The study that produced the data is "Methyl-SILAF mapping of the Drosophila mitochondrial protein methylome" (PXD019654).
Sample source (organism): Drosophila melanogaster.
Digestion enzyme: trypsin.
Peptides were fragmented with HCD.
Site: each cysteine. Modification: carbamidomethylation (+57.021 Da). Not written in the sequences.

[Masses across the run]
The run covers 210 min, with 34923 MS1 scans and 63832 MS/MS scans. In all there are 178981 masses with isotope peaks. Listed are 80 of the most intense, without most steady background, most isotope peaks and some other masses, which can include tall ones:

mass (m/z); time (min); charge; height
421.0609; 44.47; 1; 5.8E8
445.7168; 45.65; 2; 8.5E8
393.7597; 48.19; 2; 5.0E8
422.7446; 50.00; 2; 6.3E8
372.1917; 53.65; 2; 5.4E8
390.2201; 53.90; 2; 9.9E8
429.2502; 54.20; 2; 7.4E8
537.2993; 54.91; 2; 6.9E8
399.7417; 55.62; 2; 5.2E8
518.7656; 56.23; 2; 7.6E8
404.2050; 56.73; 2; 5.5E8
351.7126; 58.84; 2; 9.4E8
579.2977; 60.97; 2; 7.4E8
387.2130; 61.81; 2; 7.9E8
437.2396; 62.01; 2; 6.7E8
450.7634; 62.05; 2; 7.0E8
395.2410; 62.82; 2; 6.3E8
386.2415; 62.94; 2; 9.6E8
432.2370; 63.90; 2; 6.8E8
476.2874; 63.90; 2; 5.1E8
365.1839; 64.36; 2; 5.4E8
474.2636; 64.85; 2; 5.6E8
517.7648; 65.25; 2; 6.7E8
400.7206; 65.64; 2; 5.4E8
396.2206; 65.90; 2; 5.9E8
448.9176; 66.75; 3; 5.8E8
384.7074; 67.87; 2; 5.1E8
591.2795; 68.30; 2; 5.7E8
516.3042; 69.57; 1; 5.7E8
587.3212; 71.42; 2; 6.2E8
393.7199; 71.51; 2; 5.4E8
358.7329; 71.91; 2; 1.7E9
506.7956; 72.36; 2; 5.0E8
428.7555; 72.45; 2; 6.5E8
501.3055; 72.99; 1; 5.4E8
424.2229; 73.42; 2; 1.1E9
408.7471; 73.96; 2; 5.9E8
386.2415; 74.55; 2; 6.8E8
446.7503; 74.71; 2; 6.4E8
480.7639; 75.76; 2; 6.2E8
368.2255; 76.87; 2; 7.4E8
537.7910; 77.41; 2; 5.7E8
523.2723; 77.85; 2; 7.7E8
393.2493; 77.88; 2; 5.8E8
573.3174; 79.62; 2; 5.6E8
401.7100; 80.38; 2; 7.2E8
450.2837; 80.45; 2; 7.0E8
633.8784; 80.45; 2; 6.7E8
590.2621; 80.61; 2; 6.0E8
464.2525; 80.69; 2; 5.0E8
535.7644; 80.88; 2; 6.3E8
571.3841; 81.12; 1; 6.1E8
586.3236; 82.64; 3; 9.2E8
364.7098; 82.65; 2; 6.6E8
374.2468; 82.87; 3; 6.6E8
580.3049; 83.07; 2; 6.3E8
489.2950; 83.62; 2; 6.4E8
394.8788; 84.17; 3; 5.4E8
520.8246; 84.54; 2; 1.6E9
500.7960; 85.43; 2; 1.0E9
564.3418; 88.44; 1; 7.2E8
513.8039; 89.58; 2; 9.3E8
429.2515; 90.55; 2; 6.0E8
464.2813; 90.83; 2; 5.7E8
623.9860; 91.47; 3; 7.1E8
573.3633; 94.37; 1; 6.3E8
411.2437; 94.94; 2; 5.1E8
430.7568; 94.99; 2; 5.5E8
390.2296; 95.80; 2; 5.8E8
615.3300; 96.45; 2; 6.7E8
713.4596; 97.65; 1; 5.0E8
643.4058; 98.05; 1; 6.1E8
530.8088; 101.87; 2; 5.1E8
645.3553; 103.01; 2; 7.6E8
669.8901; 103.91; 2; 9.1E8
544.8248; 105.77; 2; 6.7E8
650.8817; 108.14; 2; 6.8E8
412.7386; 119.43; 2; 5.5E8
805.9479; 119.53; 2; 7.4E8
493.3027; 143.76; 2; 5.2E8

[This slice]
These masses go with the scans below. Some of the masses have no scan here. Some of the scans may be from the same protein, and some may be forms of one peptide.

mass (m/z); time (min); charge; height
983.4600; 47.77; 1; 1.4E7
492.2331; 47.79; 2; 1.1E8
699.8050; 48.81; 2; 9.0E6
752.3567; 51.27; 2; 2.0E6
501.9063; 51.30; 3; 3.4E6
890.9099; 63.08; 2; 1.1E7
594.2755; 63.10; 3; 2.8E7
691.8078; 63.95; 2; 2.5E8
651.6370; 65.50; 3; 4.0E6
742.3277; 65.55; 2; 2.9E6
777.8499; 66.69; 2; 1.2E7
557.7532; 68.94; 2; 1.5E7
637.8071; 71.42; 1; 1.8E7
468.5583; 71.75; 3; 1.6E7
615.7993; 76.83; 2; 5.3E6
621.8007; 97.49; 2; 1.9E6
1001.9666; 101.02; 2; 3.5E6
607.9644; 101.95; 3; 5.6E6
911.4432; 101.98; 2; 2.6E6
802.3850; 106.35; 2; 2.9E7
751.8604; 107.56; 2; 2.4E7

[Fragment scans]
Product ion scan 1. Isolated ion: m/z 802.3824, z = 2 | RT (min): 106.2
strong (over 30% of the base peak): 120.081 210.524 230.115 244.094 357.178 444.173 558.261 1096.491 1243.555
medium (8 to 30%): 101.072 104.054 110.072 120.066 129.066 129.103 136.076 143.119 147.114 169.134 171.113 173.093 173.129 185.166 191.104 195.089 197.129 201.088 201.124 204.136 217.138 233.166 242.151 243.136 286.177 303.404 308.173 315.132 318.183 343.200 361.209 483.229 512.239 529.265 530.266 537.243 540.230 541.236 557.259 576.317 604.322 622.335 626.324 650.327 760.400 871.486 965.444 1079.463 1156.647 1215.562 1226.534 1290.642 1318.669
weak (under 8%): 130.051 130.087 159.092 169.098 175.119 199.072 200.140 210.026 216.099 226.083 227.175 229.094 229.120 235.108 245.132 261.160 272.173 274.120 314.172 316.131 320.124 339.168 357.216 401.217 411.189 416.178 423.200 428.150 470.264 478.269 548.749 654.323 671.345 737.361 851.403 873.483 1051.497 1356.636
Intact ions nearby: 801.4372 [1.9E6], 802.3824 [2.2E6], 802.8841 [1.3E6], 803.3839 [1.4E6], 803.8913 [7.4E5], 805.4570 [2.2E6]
Match: GHLDNISNNMFIGAT
Confidence: near certain
Runners-up: -
Source protein: Aconitate hydratase, mitochondrial (mAcon1, Q9VIE8)
Peaks accounted for: Imm-M (104.054); Imm-H (110.072); y1 (120.066); Imm-F (120.081); y2-H2O (173.093); y2 (191.104); b2 (195.089); y3-H2O (230.115); IGA internal (242.151); b3 (308.173); FIG internal (318.183); y4-H2O (343.200); y4 (361.209); b4 (423.200); b9²⁺ (483.229); b5 (537.243); b10-NH3²⁺ (540.230); b10²⁺ (548.749); a6 (622.335); b6 (650.327); b7 (737.361); b8 (851.403); b9 (965.444); b10-NH3 (1079.463); b10 (1096.491); a11 (1215.562); b11-NH3 (1226.534); b11 (1243.555); b12 (1356.636)

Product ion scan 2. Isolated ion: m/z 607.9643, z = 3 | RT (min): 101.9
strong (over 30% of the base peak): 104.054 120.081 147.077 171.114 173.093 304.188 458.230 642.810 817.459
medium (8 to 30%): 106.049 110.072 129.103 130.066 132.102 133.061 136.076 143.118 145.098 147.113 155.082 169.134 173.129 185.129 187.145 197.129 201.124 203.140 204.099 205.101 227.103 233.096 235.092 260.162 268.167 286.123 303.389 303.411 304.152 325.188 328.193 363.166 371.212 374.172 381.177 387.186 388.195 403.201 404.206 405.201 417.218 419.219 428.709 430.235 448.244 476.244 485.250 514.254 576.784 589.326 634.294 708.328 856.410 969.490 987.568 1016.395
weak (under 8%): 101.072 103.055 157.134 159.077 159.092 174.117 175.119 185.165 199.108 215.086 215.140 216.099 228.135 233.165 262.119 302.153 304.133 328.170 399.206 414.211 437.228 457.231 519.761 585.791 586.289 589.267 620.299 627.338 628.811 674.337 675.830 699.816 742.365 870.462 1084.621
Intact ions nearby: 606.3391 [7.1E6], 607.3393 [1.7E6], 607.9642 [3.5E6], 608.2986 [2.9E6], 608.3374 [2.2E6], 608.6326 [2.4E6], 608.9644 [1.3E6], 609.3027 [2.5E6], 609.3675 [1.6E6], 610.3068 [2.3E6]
Match: YRGHLDNISNNMFIGA
Confidence: near certain
Runners-up: -
Source protein: Aconitate hydratase, mitochondrial (mAcon1, Q9VIE8)
Peaks accounted for: Imm-M (104.054); Imm-H (110.072); Imm-F (120.081); Imm-Y (136.076); y2 (147.077); y3 (260.162); b7²⁺ (428.709); b8-H2O²⁺ (476.244); b8²⁺ (485.250); b4 (514.254); b9-H2O²⁺ (519.761); b10-H2O²⁺ (576.784); b10²⁺ (585.791); b10²⁺ M+1 (586.289); b5 (627.338); b11-NH3²⁺ (634.294); b11²⁺ (642.810); b12-NH3²⁺ (699.816); b12²⁺ (708.328); b6 (742.365); b7 (856.410); b8 (969.490)

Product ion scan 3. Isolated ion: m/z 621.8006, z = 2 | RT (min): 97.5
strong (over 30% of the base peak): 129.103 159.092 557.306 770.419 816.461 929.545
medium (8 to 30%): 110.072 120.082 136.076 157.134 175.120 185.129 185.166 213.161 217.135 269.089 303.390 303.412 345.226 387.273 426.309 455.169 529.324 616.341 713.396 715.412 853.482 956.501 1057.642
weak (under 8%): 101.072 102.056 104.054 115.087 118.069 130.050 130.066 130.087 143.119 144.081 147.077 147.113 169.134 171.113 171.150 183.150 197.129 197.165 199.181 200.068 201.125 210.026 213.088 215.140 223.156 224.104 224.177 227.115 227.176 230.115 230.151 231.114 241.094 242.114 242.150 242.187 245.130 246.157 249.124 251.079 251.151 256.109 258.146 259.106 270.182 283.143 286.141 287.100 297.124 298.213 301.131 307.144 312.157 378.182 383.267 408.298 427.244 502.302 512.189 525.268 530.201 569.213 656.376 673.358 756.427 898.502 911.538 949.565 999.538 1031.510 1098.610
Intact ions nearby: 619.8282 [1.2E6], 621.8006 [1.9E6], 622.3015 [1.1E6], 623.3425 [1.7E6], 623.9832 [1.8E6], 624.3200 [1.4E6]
Match: [Formyl]-NGSWGGVPDVAR
Confidence: very likely
Runners-up: -
Source protein: Aconitate hydratase, mitochondrial (mAcon1, Q9VIE8)
Peaks accounted for: Imm-W (159.092); y1 (175.120); b2 (200.068); y2 (246.157); a3 (259.106); b3-H2O (269.089); DVA internal (286.141); b3 (287.100); WGG internal (301.131); VPD internal (312.157); y3 (345.226); b4-H2O (455.169); b5-H2O (512.189); b5 (530.201); y5 (557.306); b6-H2O (569.213); y6 (656.376); y7 (713.396); y8 (770.419); y9 (956.501)

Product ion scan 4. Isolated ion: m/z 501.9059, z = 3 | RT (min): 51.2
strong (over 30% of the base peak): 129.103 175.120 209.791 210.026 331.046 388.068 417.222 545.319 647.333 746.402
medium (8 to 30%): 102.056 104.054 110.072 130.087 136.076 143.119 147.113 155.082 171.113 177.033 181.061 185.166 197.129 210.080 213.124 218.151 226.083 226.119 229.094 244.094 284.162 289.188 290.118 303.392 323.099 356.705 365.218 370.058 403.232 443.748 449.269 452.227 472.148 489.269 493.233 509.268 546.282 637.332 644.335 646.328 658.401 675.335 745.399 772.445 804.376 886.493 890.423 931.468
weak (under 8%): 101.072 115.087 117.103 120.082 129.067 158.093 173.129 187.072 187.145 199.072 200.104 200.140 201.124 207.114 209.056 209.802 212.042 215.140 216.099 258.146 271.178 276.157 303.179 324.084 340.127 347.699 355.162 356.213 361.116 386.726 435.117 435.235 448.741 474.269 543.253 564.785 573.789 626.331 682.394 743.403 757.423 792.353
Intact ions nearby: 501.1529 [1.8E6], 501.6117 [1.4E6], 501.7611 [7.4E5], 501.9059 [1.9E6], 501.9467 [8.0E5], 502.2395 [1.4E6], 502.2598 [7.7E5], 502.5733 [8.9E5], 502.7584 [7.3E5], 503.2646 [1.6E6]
Match: ENNEMNNIKNQR
Confidence: near certain
Runners-up: -
Source protein: Aconitate hydratase, mitochondrial (mAcon1, Q9VIE8)
Peaks accounted for: Imm-Q (101.072); a1 (102.056); Imm-M (104.054); y1-NH3 (158.093); y1 (175.120); a2 (216.099); b2-H2O (226.083); b2 (244.094); y2 (303.179); b3-H2O (340.127); y6²⁺ (386.726); y3 (417.222); y7-NH3²⁺ (435.235); y7²⁺ (443.748); y8²⁺ (509.268); y4 (545.319); y9-H2O²⁺ (564.785); y9²⁺ (573.789); y5 (658.401); y6 (772.445); y7 (886.493)

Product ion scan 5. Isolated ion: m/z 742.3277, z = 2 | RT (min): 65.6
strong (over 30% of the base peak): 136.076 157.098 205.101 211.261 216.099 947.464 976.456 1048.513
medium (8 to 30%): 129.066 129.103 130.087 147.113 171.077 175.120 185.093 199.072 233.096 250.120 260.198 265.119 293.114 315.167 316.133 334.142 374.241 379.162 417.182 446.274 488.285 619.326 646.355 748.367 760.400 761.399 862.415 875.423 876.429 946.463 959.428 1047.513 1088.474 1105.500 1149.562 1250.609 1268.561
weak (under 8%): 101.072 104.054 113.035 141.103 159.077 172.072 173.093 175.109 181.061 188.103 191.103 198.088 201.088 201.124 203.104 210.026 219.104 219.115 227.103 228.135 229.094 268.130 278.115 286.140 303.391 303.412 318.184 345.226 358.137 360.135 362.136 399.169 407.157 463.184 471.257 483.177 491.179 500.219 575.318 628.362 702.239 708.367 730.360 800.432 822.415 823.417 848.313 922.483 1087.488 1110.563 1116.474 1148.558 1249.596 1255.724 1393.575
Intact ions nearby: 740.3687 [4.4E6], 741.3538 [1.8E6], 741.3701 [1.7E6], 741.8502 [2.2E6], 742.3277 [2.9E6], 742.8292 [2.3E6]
Match: TNYENNEMNNIK
Confidence: near certain
Runners-up: -
Source protein: Aconitate hydratase, mitochondrial (mAcon1, Q9VIE8)
Peaks accounted for: Imm-M (104.054); y1-H2O (129.103); y1-NH3 (130.087); Imm-Y (136.076); y1 (147.113); a2 (188.103); b2-H2O (198.088); b2-NH3 (199.072); b2 (216.099); y2 (260.198); ENN internal (358.137); MNN internal (360.135); b3-NH3 (362.136); y3 (374.241); b3 (379.162); NYE internal (407.157); y4-NH3 (471.257); y4 (488.285); b4-NH3 (491.179); y5 (619.326); y6-H2O (730.360); y6 (748.367); b7-NH3 (848.313); y7 (862.415); y8-NH3 (959.428); y8 (976.456); y9-H2O (1087.488); y9-NH3 (1088.474); y9 (1105.500); y10 (1268.561)

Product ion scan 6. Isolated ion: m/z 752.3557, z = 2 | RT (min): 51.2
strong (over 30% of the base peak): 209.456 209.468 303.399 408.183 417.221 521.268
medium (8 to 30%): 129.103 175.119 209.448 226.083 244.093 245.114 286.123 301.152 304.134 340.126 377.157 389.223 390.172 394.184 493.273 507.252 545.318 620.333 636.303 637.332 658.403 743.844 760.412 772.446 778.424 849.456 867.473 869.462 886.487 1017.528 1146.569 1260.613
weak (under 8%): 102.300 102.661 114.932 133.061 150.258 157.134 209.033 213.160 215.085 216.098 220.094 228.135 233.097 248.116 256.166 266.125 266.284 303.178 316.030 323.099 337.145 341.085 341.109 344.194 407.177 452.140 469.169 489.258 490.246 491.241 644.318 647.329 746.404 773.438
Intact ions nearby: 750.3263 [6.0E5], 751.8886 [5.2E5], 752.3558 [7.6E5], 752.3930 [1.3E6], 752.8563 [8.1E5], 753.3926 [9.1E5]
The same neutral mass as scan 4, at another charge and at about the same time. The peaks in common include scan 4's b2, y1, y2, y3, y4, y5, y6 and y7.
Match: ENNEMNNIKNQR
Confidence: near certain
Runners-up: -
Source protein: Aconitate hydratase, mitochondrial (mAcon1, Q9VIE8)
Peaks accounted for: y1 (175.119); a2 (216.098); b2-H2O (226.083); b2 (244.093); y2 (303.178); b3-H2O (340.126); b3-NH3 (341.109); y3 (417.221); b4-H2O (469.169); y4 (545.318); y5 (658.403); precursor-NH3²⁺ (743.844); y6 (772.446); y7-NH3 (869.462); y7 (886.487); y8 (1017.528); y9 (1146.569); y10 (1260.613)

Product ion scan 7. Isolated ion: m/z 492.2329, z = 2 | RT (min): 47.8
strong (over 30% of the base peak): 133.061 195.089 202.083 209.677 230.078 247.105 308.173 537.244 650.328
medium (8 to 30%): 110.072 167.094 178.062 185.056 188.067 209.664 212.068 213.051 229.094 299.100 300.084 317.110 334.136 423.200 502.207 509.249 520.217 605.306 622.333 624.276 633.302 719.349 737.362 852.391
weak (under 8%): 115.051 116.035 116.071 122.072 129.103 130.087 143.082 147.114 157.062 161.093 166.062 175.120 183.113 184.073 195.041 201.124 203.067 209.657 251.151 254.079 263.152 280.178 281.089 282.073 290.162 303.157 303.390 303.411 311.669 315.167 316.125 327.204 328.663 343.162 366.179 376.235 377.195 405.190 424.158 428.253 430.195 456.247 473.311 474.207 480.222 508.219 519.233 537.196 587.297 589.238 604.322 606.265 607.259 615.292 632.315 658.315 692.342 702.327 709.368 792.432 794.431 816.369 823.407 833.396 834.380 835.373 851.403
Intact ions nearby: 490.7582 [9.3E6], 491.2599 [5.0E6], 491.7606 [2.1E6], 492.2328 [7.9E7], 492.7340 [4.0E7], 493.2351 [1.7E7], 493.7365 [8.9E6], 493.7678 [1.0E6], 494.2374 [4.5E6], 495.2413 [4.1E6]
Compared with scan 1, the neutral mass is about 620.30 Da lighter. The peaks in common include scan 1's b2, b3, b4, b5, b6, b7 and b8.
Match: GHLDNISNN
Confidence: near certain
Runners-up: -
Source protein: Aconitate hydratase, mitochondrial (mAcon1, Q9VIE8)
Peaks accounted for: Imm-H (110.072); y1-H2O (115.051); y1-NH3 (116.035); y1 (133.061); a2 (167.094); IS-H2O internal (183.113); SN-H2O internal (184.073); b2 (195.089); IS internal (201.124); SN internal (202.083); y2-H2O (229.094); y2-NH3 (230.078); y2 (247.105); HL internal (251.151); a3 (280.178); b3-H2O (290.162); b3 (308.173); NIS internal (315.167); y3-H2O (316.125); y3-NH3 (317.110); y3 (334.136); LDN internal (343.162); HLD internal (366.179); b4-H2O (405.190); b4 (423.200); y4-NH3 (430.195); LDNI internal (456.247); HLDN internal (480.222); a5 (509.249); b5-H2O (519.233); b5-NH3 (520.217); b5 (537.244); a6 (622.333); b6-H2O (632.315); b6-NH3 (633.302); b6 (650.328); a7 (709.368); b7-H2O (719.349); b7 (737.362); a8 (823.407); b8-H2O (833.396); b8-NH3 (834.380); b8 (851.403)

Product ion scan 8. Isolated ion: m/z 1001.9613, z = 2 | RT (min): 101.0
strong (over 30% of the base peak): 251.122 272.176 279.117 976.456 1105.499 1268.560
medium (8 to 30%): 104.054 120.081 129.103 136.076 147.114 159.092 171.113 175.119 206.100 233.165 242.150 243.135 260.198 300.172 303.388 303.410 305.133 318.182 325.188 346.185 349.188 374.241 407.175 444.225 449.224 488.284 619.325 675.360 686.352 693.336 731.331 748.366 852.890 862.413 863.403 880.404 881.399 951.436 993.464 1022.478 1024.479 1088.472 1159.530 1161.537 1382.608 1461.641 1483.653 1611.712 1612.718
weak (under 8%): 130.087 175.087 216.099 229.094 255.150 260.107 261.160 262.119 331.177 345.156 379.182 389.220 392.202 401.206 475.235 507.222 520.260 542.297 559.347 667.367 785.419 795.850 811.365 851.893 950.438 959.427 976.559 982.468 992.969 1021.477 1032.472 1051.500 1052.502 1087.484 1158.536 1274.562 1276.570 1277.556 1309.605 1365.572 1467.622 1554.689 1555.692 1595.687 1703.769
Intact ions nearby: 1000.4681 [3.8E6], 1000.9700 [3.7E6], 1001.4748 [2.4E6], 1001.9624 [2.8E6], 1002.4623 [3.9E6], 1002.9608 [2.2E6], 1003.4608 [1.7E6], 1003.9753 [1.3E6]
Against scan 5, the neutral mass is about 519.27 Da heavier. The peaks in common include that scan's y3, y4, y5, y6, y7, y8, y9 and y10.
Match: MFIGATNYENNEMNNIK
Confidence: near certain
Runners-up: -
Source protein: Aconitate hydratase, mitochondrial (mAcon1, Q9VIE8)
Peaks accounted for: Imm-M (104.054); Imm-F (120.081); y1-H2O (129.103); y1-NH3 (130.087); Imm-Y (136.076); y1 (147.114); IG internal (171.113); TN internal (216.099); NN internal (229.094); FI-CO internal (233.165); IGA internal (242.150); a2 (251.122); y2 (260.198); FI internal (261.160); b2 (279.117); FIG internal (318.182); y3 (374.241); FIGA internal (389.220); b3 (392.202); b4 (449.224); y4 (488.284); b5 (520.260); y5 (619.325); y6 (748.366); y7 (862.413); b8-H2O (880.404); y8-NH3 (959.427); y8 (976.456); y9-H2O (1087.484); y9-NH3 (1088.472); y9 (1105.499); y10 (1268.560); y11-NH3 (1365.572); y11 (1382.608); y12 (1483.653); y13 (1554.689); y13 M+1 (1555.692); y14 (1611.712); y14 M+1 (1612.718)

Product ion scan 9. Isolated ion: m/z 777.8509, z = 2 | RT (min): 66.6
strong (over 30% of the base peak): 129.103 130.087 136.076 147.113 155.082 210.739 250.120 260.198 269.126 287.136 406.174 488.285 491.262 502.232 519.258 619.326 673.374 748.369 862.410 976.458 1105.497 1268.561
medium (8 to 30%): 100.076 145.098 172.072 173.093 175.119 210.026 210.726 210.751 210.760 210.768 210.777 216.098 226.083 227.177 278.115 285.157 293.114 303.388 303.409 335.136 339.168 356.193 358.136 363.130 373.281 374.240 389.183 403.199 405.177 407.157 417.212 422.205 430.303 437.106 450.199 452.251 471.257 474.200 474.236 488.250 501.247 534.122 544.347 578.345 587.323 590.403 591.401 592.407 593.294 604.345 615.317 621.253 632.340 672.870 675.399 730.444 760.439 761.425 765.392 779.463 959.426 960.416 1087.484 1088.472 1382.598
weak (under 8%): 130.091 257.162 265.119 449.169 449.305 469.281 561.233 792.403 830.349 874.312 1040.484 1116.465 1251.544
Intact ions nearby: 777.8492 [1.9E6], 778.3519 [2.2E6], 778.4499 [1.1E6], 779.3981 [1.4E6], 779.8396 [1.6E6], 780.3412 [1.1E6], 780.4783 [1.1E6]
Against scan 5, this peptide measures about 71.05 Da heavier. Recurring here: scan 5's y3, y4, y5, y6, y7, y8, y9 and y10. Moved by the same mass: that scan's b3 to 450.199 (b4 here).
Match: ATNYENNEMNNIK
Confidence: near certain
Runners-up: -
Source protein: Aconitate hydratase, mitochondrial (mAcon1, Q9VIE8)
Peaks accounted for: y1-H2O (129.103); y1-NH3 (130.087); Imm-Y (136.076); a2 (145.098); y1 (147.113); b2-H2O (155.082); b2 (173.093); y2 (260.198); b3-H2O (269.126); b3 (287.136); ENN internal (358.136); y3 (374.240); NYE internal (407.157); a4 (422.205); b4 (450.199); y4-NH3 (471.257); y4 (488.285); b5-H2O (561.233); y5 (619.326); y6 (748.369); y7 (862.410); y8-NH3 (959.426); y8 (976.458); y9-H2O (1087.484); y9-NH3 (1088.472); y9 (1105.497); y10-NH3 (1251.544); y10 (1268.561); y11 (1382.598)

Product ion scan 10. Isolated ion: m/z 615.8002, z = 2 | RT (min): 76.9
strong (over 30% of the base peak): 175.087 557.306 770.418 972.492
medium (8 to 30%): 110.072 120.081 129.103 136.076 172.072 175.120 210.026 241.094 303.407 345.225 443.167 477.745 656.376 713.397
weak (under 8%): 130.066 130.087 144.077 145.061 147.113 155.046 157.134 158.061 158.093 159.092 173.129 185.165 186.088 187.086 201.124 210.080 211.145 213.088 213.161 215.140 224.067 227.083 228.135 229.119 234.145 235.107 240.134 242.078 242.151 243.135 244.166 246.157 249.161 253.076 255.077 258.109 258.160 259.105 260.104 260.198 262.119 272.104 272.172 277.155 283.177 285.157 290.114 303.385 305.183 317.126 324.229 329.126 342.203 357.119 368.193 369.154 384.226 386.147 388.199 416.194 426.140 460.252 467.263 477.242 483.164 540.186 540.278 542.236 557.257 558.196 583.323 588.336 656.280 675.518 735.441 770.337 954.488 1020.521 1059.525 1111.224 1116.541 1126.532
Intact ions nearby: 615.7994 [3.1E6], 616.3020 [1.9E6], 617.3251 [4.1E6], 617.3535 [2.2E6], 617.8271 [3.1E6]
Compared with scan 3, the neutral mass is about 12.00 Da lighter. Recurring here: scan 3's y1, y2, y3, y5, y6, y7 and y8.
Match: NGSW[Oxidation]GGVPDVAR
Confidence: very likely
Runners-up: -
Source protein: Aconitate hydratase, mitochondrial (mAcon1, Q9VIE8)
Peaks accounted for: a2 (144.077); GS internal (145.061); b2-NH3 (155.046); y1-NH3 (158.093); Imm-W (159.092); b2 (172.072); y1 (175.120); PD internal (213.088); b3-H2O (241.094); b3-NH3 (242.078); y2 (246.157); b3 (259.105); W[Oxidation]G internal (260.104); SW[Oxidation]-CO internal (262.119); SW[Oxidation]-H2O internal (272.104); SW[Oxidation] internal (290.114); W[Oxidation]GG internal (317.126); y3 (345.225); W[Oxidation]GGV internal (416.194); b4-H2O (443.167); y4 (460.252); y9-H2O²⁺ (477.745); y5-NH3 (540.278); y5 (557.306); b6-NH3 (558.196); b7-H2O (656.280); y6 (656.376); y7 (713.397); y8 (770.418); y9-H2O (954.488); y9 (972.492); y10 (1059.525); y11 (1116.541)

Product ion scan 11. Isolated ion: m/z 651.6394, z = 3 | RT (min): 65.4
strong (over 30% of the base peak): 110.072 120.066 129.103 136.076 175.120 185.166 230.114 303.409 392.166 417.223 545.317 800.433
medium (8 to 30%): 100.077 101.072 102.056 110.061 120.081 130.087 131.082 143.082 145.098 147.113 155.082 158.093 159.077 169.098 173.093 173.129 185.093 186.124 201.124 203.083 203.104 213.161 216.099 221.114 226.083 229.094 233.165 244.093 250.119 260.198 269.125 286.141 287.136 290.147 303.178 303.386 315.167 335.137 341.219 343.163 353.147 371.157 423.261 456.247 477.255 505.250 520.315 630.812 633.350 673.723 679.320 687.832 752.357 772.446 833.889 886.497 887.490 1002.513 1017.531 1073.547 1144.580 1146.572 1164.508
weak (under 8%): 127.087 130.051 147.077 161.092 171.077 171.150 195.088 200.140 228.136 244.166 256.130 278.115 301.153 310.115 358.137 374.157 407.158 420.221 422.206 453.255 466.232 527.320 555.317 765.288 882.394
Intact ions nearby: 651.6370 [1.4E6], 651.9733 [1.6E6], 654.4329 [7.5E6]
Against scan 9, the neutral mass is about 398.21 Da heavier. The peaks in common include that scan's b2 and b3. Moved by the same mass: scan 9's y1 to 545.317 (y4 here), y3 to 772.446 (y6 here), y4 to 886.497 (y7 here), y5 to 1017.531 (y8 here), y6 to 1146.572 (y9 here).
Match: ATNYENNEMNNIKNQR
Confidence: near certain
Runners-up: -
Source protein: Aconitate hydratase, mitochondrial (mAcon1, Q9VIE8)
Peaks accounted for: Imm-Q (101.072); Imm-E (102.056); Imm-Y (136.076); a2 (145.098); b2-H2O (155.082); y1-NH3 (158.093); b2 (173.093); y1 (175.120); b3-H2O (269.125); b3 (287.136); y2 (303.178); ENN internal (358.137); NYE internal (407.158); y3 (417.223); y4 (545.317); y10²⁺ (630.812); y11-NH3²⁺ (679.320); y11²⁺ (687.832); y12²⁺ (752.357); y6 (772.446); y13²⁺ (833.889); y14-NH3²⁺ (882.394); y7 (886.497); y8 (1017.531); y9 (1146.572)

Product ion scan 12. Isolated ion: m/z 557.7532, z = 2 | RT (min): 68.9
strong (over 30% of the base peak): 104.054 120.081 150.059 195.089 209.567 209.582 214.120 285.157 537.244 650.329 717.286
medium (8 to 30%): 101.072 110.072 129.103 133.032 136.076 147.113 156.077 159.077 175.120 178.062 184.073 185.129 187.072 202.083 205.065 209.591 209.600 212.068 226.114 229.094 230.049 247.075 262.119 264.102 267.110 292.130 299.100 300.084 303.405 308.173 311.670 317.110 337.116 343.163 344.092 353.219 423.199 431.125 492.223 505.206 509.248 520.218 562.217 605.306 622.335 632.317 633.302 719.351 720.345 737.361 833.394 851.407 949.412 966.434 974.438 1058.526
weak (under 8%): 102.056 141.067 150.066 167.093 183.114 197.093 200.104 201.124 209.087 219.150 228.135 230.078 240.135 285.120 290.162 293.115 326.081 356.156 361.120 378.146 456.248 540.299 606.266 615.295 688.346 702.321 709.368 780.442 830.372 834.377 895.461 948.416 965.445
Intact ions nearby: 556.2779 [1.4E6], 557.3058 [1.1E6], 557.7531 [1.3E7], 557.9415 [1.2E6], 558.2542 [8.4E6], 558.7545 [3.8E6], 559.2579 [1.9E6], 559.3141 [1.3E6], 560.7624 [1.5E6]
Compared with scan 7, this peptide measures about 131.04 Da heavier. Recurring here: scan 7's b2, b3, b4, b5, b6, b7 and b8. Moved by the same mass: that scan's y1 to 264.102 (y2 here), y2 to 378.146 (y3 here).
Match: GHLDNISNNM
Confidence: near certain
Runners-up: -
Source protein: Aconitate hydratase, mitochondrial (mAcon1, Q9VIE8)
Peaks accounted for: Imm-M (104.054); Imm-H (110.072); y1 (150.059); a2 (167.093); b2 (195.089); y2-NH3 (247.075); y2 (264.102); b3-H2O (290.162); b3 (308.173); LDN internal (343.163); y3-NH3 (361.120); y3 (378.146); b4 (423.199); LDNI internal (456.248); a5 (509.248); b5-NH3 (520.218); b5 (537.244); a6 (622.335); b6-H2O (632.317); b6-NH3 (633.302); b6 (650.329); a7 (709.368); b7-H2O (719.351); b7 (737.361); b8-H2O (833.394); b8-NH3 (834.377); b8 (851.407); b9-NH3 (948.416); b9 (965.445)

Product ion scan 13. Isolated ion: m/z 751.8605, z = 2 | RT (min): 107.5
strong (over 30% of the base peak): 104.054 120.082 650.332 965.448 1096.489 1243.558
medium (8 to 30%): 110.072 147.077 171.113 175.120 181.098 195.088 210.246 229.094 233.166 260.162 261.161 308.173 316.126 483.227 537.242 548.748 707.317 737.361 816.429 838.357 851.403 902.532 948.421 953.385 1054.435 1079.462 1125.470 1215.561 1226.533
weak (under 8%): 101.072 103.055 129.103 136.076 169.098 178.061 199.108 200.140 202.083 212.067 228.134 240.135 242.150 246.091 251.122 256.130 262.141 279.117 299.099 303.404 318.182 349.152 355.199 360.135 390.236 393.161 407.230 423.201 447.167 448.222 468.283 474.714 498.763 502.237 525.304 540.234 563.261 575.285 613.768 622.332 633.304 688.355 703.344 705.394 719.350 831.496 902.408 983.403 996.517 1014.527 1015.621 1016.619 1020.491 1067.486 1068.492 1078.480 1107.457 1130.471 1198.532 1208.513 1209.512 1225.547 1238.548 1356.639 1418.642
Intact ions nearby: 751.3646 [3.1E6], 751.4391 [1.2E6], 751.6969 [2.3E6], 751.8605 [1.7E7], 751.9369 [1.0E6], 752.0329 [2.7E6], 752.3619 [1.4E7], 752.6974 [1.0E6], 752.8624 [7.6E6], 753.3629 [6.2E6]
Relative to scan 1, this peptide measures about 101.04 Da lighter. Recurring here: that scan's b7, b8, b9, b9²⁺, b10, b10²⁺, b11 and b12. Shifted by that mass: that scan's y4 to 260.162 (y3 here).
Match: GHLDNISNNMFIGA
Confidence: near certain
Runners-up: -
Source protein: Aconitate hydratase, mitochondrial (mAcon1, Q9VIE8)
Peaks accounted for: Imm-M (104.054); Imm-H (110.072); Imm-F (120.082); y2 (147.077); IG internal (171.113); b2 (195.088); NI-CO internal (200.140); SN internal (202.083); NI internal (228.134); NN internal (229.094); FI-CO internal (233.166); y3-H2O (242.150); NM internal (246.091); MF-CO internal (251.122); y3 (260.162); FI internal (261.161); MF internal (279.117); b3 (308.173); SNN internal (316.126); FIG internal (318.182); NNM internal (360.135); NMF internal (393.161); y4 (407.230); b4 (423.201); SNNM internal (447.167); b9-NH3²⁺ (474.714); b9²⁺ (483.227); b5 (537.242); b10-NH3²⁺ (540.234); b10²⁺ (548.748); b11-NH3²⁺ (613.768); a6 (622.332); b6-NH3 (633.304); b6 (650.332); b7-H2O (719.350); b7 (737.361); b8 (851.403); b9-NH3 (948.421); b9 (965.448); a10 (1068.492); b10-H2O (1078.480); b10-NH3 (1079.462); b10 (1096.489); a11 (1215.561); b11-H2O (1225.547); b11-NH3 (1226.533); b11 (1243.558); b12 (1356.639)

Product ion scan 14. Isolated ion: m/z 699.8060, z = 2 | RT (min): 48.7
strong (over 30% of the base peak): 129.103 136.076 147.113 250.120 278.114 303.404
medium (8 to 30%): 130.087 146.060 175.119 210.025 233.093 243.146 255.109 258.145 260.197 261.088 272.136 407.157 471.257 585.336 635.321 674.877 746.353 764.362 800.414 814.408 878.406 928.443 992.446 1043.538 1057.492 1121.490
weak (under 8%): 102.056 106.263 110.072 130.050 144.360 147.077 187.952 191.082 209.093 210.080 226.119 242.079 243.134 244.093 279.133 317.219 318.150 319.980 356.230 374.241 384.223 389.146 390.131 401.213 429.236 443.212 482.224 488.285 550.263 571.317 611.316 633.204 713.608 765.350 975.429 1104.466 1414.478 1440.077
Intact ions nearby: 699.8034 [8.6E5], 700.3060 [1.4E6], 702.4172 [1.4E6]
Against scan 5, the neutral mass is about 85.04 Da lighter. Recurring here: that scan's y1, y2, y3 and y4.
Match: NYENNEM[Oxidation]NNIK
Confidence: near certain
Runners-up: -
Source protein: Aconitate hydratase, mitochondrial (mAcon1, Q9VIE8)
Peaks accounted for: Imm-E (102.056); y1-H2O (129.103); y1-NH3 (130.087); Imm-Y (136.076); y1 (147.113); EN internal (244.093); a2 (250.120); y2 (260.197); b2-NH3 (261.088); b2 (278.114); y3-H2O (356.230); y3 (374.241); b3-H2O (389.146); b3-NH3 (390.131); b3 (407.157); y4-NH3 (471.257); y4 (488.285); y5-CH4SO (571.317); y5 (635.321); y6-H2O (746.353); y6 (764.362); y7-CH4SO (814.408); y7 (878.406); y8-NH3 (975.429); y8 (992.446); y9-CH4SO (1057.492); y9-NH3 (1104.466); y9 (1121.490)

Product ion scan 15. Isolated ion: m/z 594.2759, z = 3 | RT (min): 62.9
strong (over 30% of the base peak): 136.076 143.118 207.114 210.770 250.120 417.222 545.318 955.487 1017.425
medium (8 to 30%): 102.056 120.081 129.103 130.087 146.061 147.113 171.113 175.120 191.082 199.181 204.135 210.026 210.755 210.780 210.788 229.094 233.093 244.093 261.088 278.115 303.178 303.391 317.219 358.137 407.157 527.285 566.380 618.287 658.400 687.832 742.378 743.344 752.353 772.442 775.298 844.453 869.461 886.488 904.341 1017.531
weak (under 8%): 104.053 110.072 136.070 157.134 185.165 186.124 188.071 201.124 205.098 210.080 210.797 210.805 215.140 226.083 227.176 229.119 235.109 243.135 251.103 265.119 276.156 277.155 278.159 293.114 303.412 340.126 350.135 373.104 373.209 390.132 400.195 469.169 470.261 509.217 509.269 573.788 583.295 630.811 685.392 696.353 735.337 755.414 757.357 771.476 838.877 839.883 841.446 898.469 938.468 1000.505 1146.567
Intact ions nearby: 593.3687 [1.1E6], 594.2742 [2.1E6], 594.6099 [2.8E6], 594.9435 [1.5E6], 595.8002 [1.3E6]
Against scan 11, the neutral mass is about 172.09 Da lighter. The peaks in common include scan 11's y4, y6, y7, y8, y9, y10²⁺, y11²⁺ and y12²⁺.
Match: NYENNEMNNIKNQR
Confidence: near certain
Runners-up: -
Source protein: Aconitate hydratase, mitochondrial (mAcon1, Q9VIE8)
Peaks accounted for: Imm-E (102.056); Imm-M (104.053); Imm-Y (136.076); y1 (175.120); a2 (250.120); b2-NH3 (261.088); b2 (278.115); y2 (303.178); ENN-H2O internal (340.126); ENN internal (358.137); b3-NH3 (390.132); y3-NH3 (400.195); b3 (407.157); y3 (417.222); y8²⁺ (509.269); y4 (545.318); y9²⁺ (573.788); y10²⁺ (630.811); y5 (658.400); y11²⁺ (687.832); y12-H2O²⁺ (743.344); y12²⁺ (752.353); y6-NH3 (755.414); y6 (772.442); y7-NH3 (869.461); y7 (886.488); y8-NH3 (1000.505); y8 (1017.531); y9 (1146.567)

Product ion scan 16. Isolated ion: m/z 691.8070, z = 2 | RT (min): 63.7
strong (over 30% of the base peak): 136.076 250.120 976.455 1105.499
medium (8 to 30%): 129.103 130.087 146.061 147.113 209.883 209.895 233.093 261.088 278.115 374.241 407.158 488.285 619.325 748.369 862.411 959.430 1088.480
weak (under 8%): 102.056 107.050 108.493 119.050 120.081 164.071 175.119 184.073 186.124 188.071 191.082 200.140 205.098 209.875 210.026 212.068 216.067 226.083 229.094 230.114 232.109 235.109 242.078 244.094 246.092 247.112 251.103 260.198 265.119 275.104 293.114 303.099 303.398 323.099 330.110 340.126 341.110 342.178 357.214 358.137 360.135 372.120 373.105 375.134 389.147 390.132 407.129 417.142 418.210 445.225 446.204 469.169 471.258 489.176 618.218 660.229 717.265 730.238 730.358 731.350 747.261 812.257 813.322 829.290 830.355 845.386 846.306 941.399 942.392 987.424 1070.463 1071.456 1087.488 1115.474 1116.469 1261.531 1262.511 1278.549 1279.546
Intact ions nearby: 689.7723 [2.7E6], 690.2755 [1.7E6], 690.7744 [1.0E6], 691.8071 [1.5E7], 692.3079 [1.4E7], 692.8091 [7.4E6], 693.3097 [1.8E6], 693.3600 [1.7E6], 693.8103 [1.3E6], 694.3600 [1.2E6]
Compared with scan 14, the neutral mass is about 16.00 Da lighter. Recurring here: scan 14's b2, b3, y1, y2, y3 and y4. Shifted by that mass: scan 14's y5 to 619.325, y6 to 748.369, y7 to 862.411, y8 to 976.455, y9 to 1105.499.
Match: NYENNEMNNIK
Confidence: near certain
Runners-up: -
Source protein: Aconitate hydratase, mitochondrial (mAcon1, Q9VIE8)
Peaks accounted for: Imm-E (102.056); y1-H2O (129.103); y1-NH3 (130.087); Imm-Y (136.076); y1 (147.113); EN-H2O internal (226.083); NN internal (229.094); EN internal (244.094); MN internal (246.092); a2 (250.120); y2 (260.198); b2-NH3 (261.088); YE-CO internal (265.119); YE-H2O internal (275.104); b2 (278.115); YE internal (293.114); ENN-H2O internal (340.126); NNI internal (342.178); y3-NH3 (357.214); ENN internal (358.137); MNN internal (360.135); y3 (374.241); NEM internal (375.134); b3-H2O (389.147); b3-NH3 (390.132); b3 (407.158); y4-NH3 (471.258); y4 (488.285); NNEM internal (489.176); b5-NH3 (618.218); y5 (619.325); y6-H2O (730.358); b6-NH3 (747.261); y6 (748.369); y7-NH3 (845.386); y7 (862.411); y8-NH3 (959.430); y8 (976.455); y9-H2O (1087.488); y9-NH3 (1088.480); y9 (1105.499)

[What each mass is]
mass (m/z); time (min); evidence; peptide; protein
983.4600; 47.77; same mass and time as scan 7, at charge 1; GHLDNISNN; mAcon1
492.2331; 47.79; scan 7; GHLDNISNN; mAcon1
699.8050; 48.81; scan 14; NYENNEM[Oxidation]NNIK; mAcon1
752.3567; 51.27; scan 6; ENNEMNNIKNQR; mAcon1
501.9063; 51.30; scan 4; ENNEMNNIKNQR; mAcon1
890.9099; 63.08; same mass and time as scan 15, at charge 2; NYENNEMNNIKNQR; mAcon1
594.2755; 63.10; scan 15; NYENNEMNNIKNQR; mAcon1
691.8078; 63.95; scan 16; NYENNEMNNIK; mAcon1
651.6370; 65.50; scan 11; ATNYENNEMNNIKNQR; mAcon1
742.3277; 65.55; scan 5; TNYENNEMNNIK; mAcon1
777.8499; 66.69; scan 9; ATNYENNEMNNIK; mAcon1
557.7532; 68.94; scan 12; GHLDNISNNM; mAcon1
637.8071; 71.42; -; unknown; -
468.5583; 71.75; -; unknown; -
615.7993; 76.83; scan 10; NGSW[Oxidation]GGVPDVAR; mAcon1
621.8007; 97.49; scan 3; [Formyl]-NGSWGGVPDVAR; mAcon1
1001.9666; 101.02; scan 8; MFIGATNYENNEMNNIK; mAcon1
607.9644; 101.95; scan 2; YRGHLDNISNNMFIGA; mAcon1
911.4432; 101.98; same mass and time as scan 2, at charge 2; YRGHLDNISNNMFIGA; mAcon1
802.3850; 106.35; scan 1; GHLDNISNNMFIGAT; mAcon1
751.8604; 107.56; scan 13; GHLDNISNNMFIGA; mAcon1

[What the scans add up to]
- Scans 1, 2, 3, 4, 5, 6, 7, 8, 9, 10, 11, 12, 13, 14, 15 and 16: 13 peptides of Aconitate hydratase, mitochondrial (mAcon1, Q9VIE8). These scans cover residues 614-656 of its 787 residues.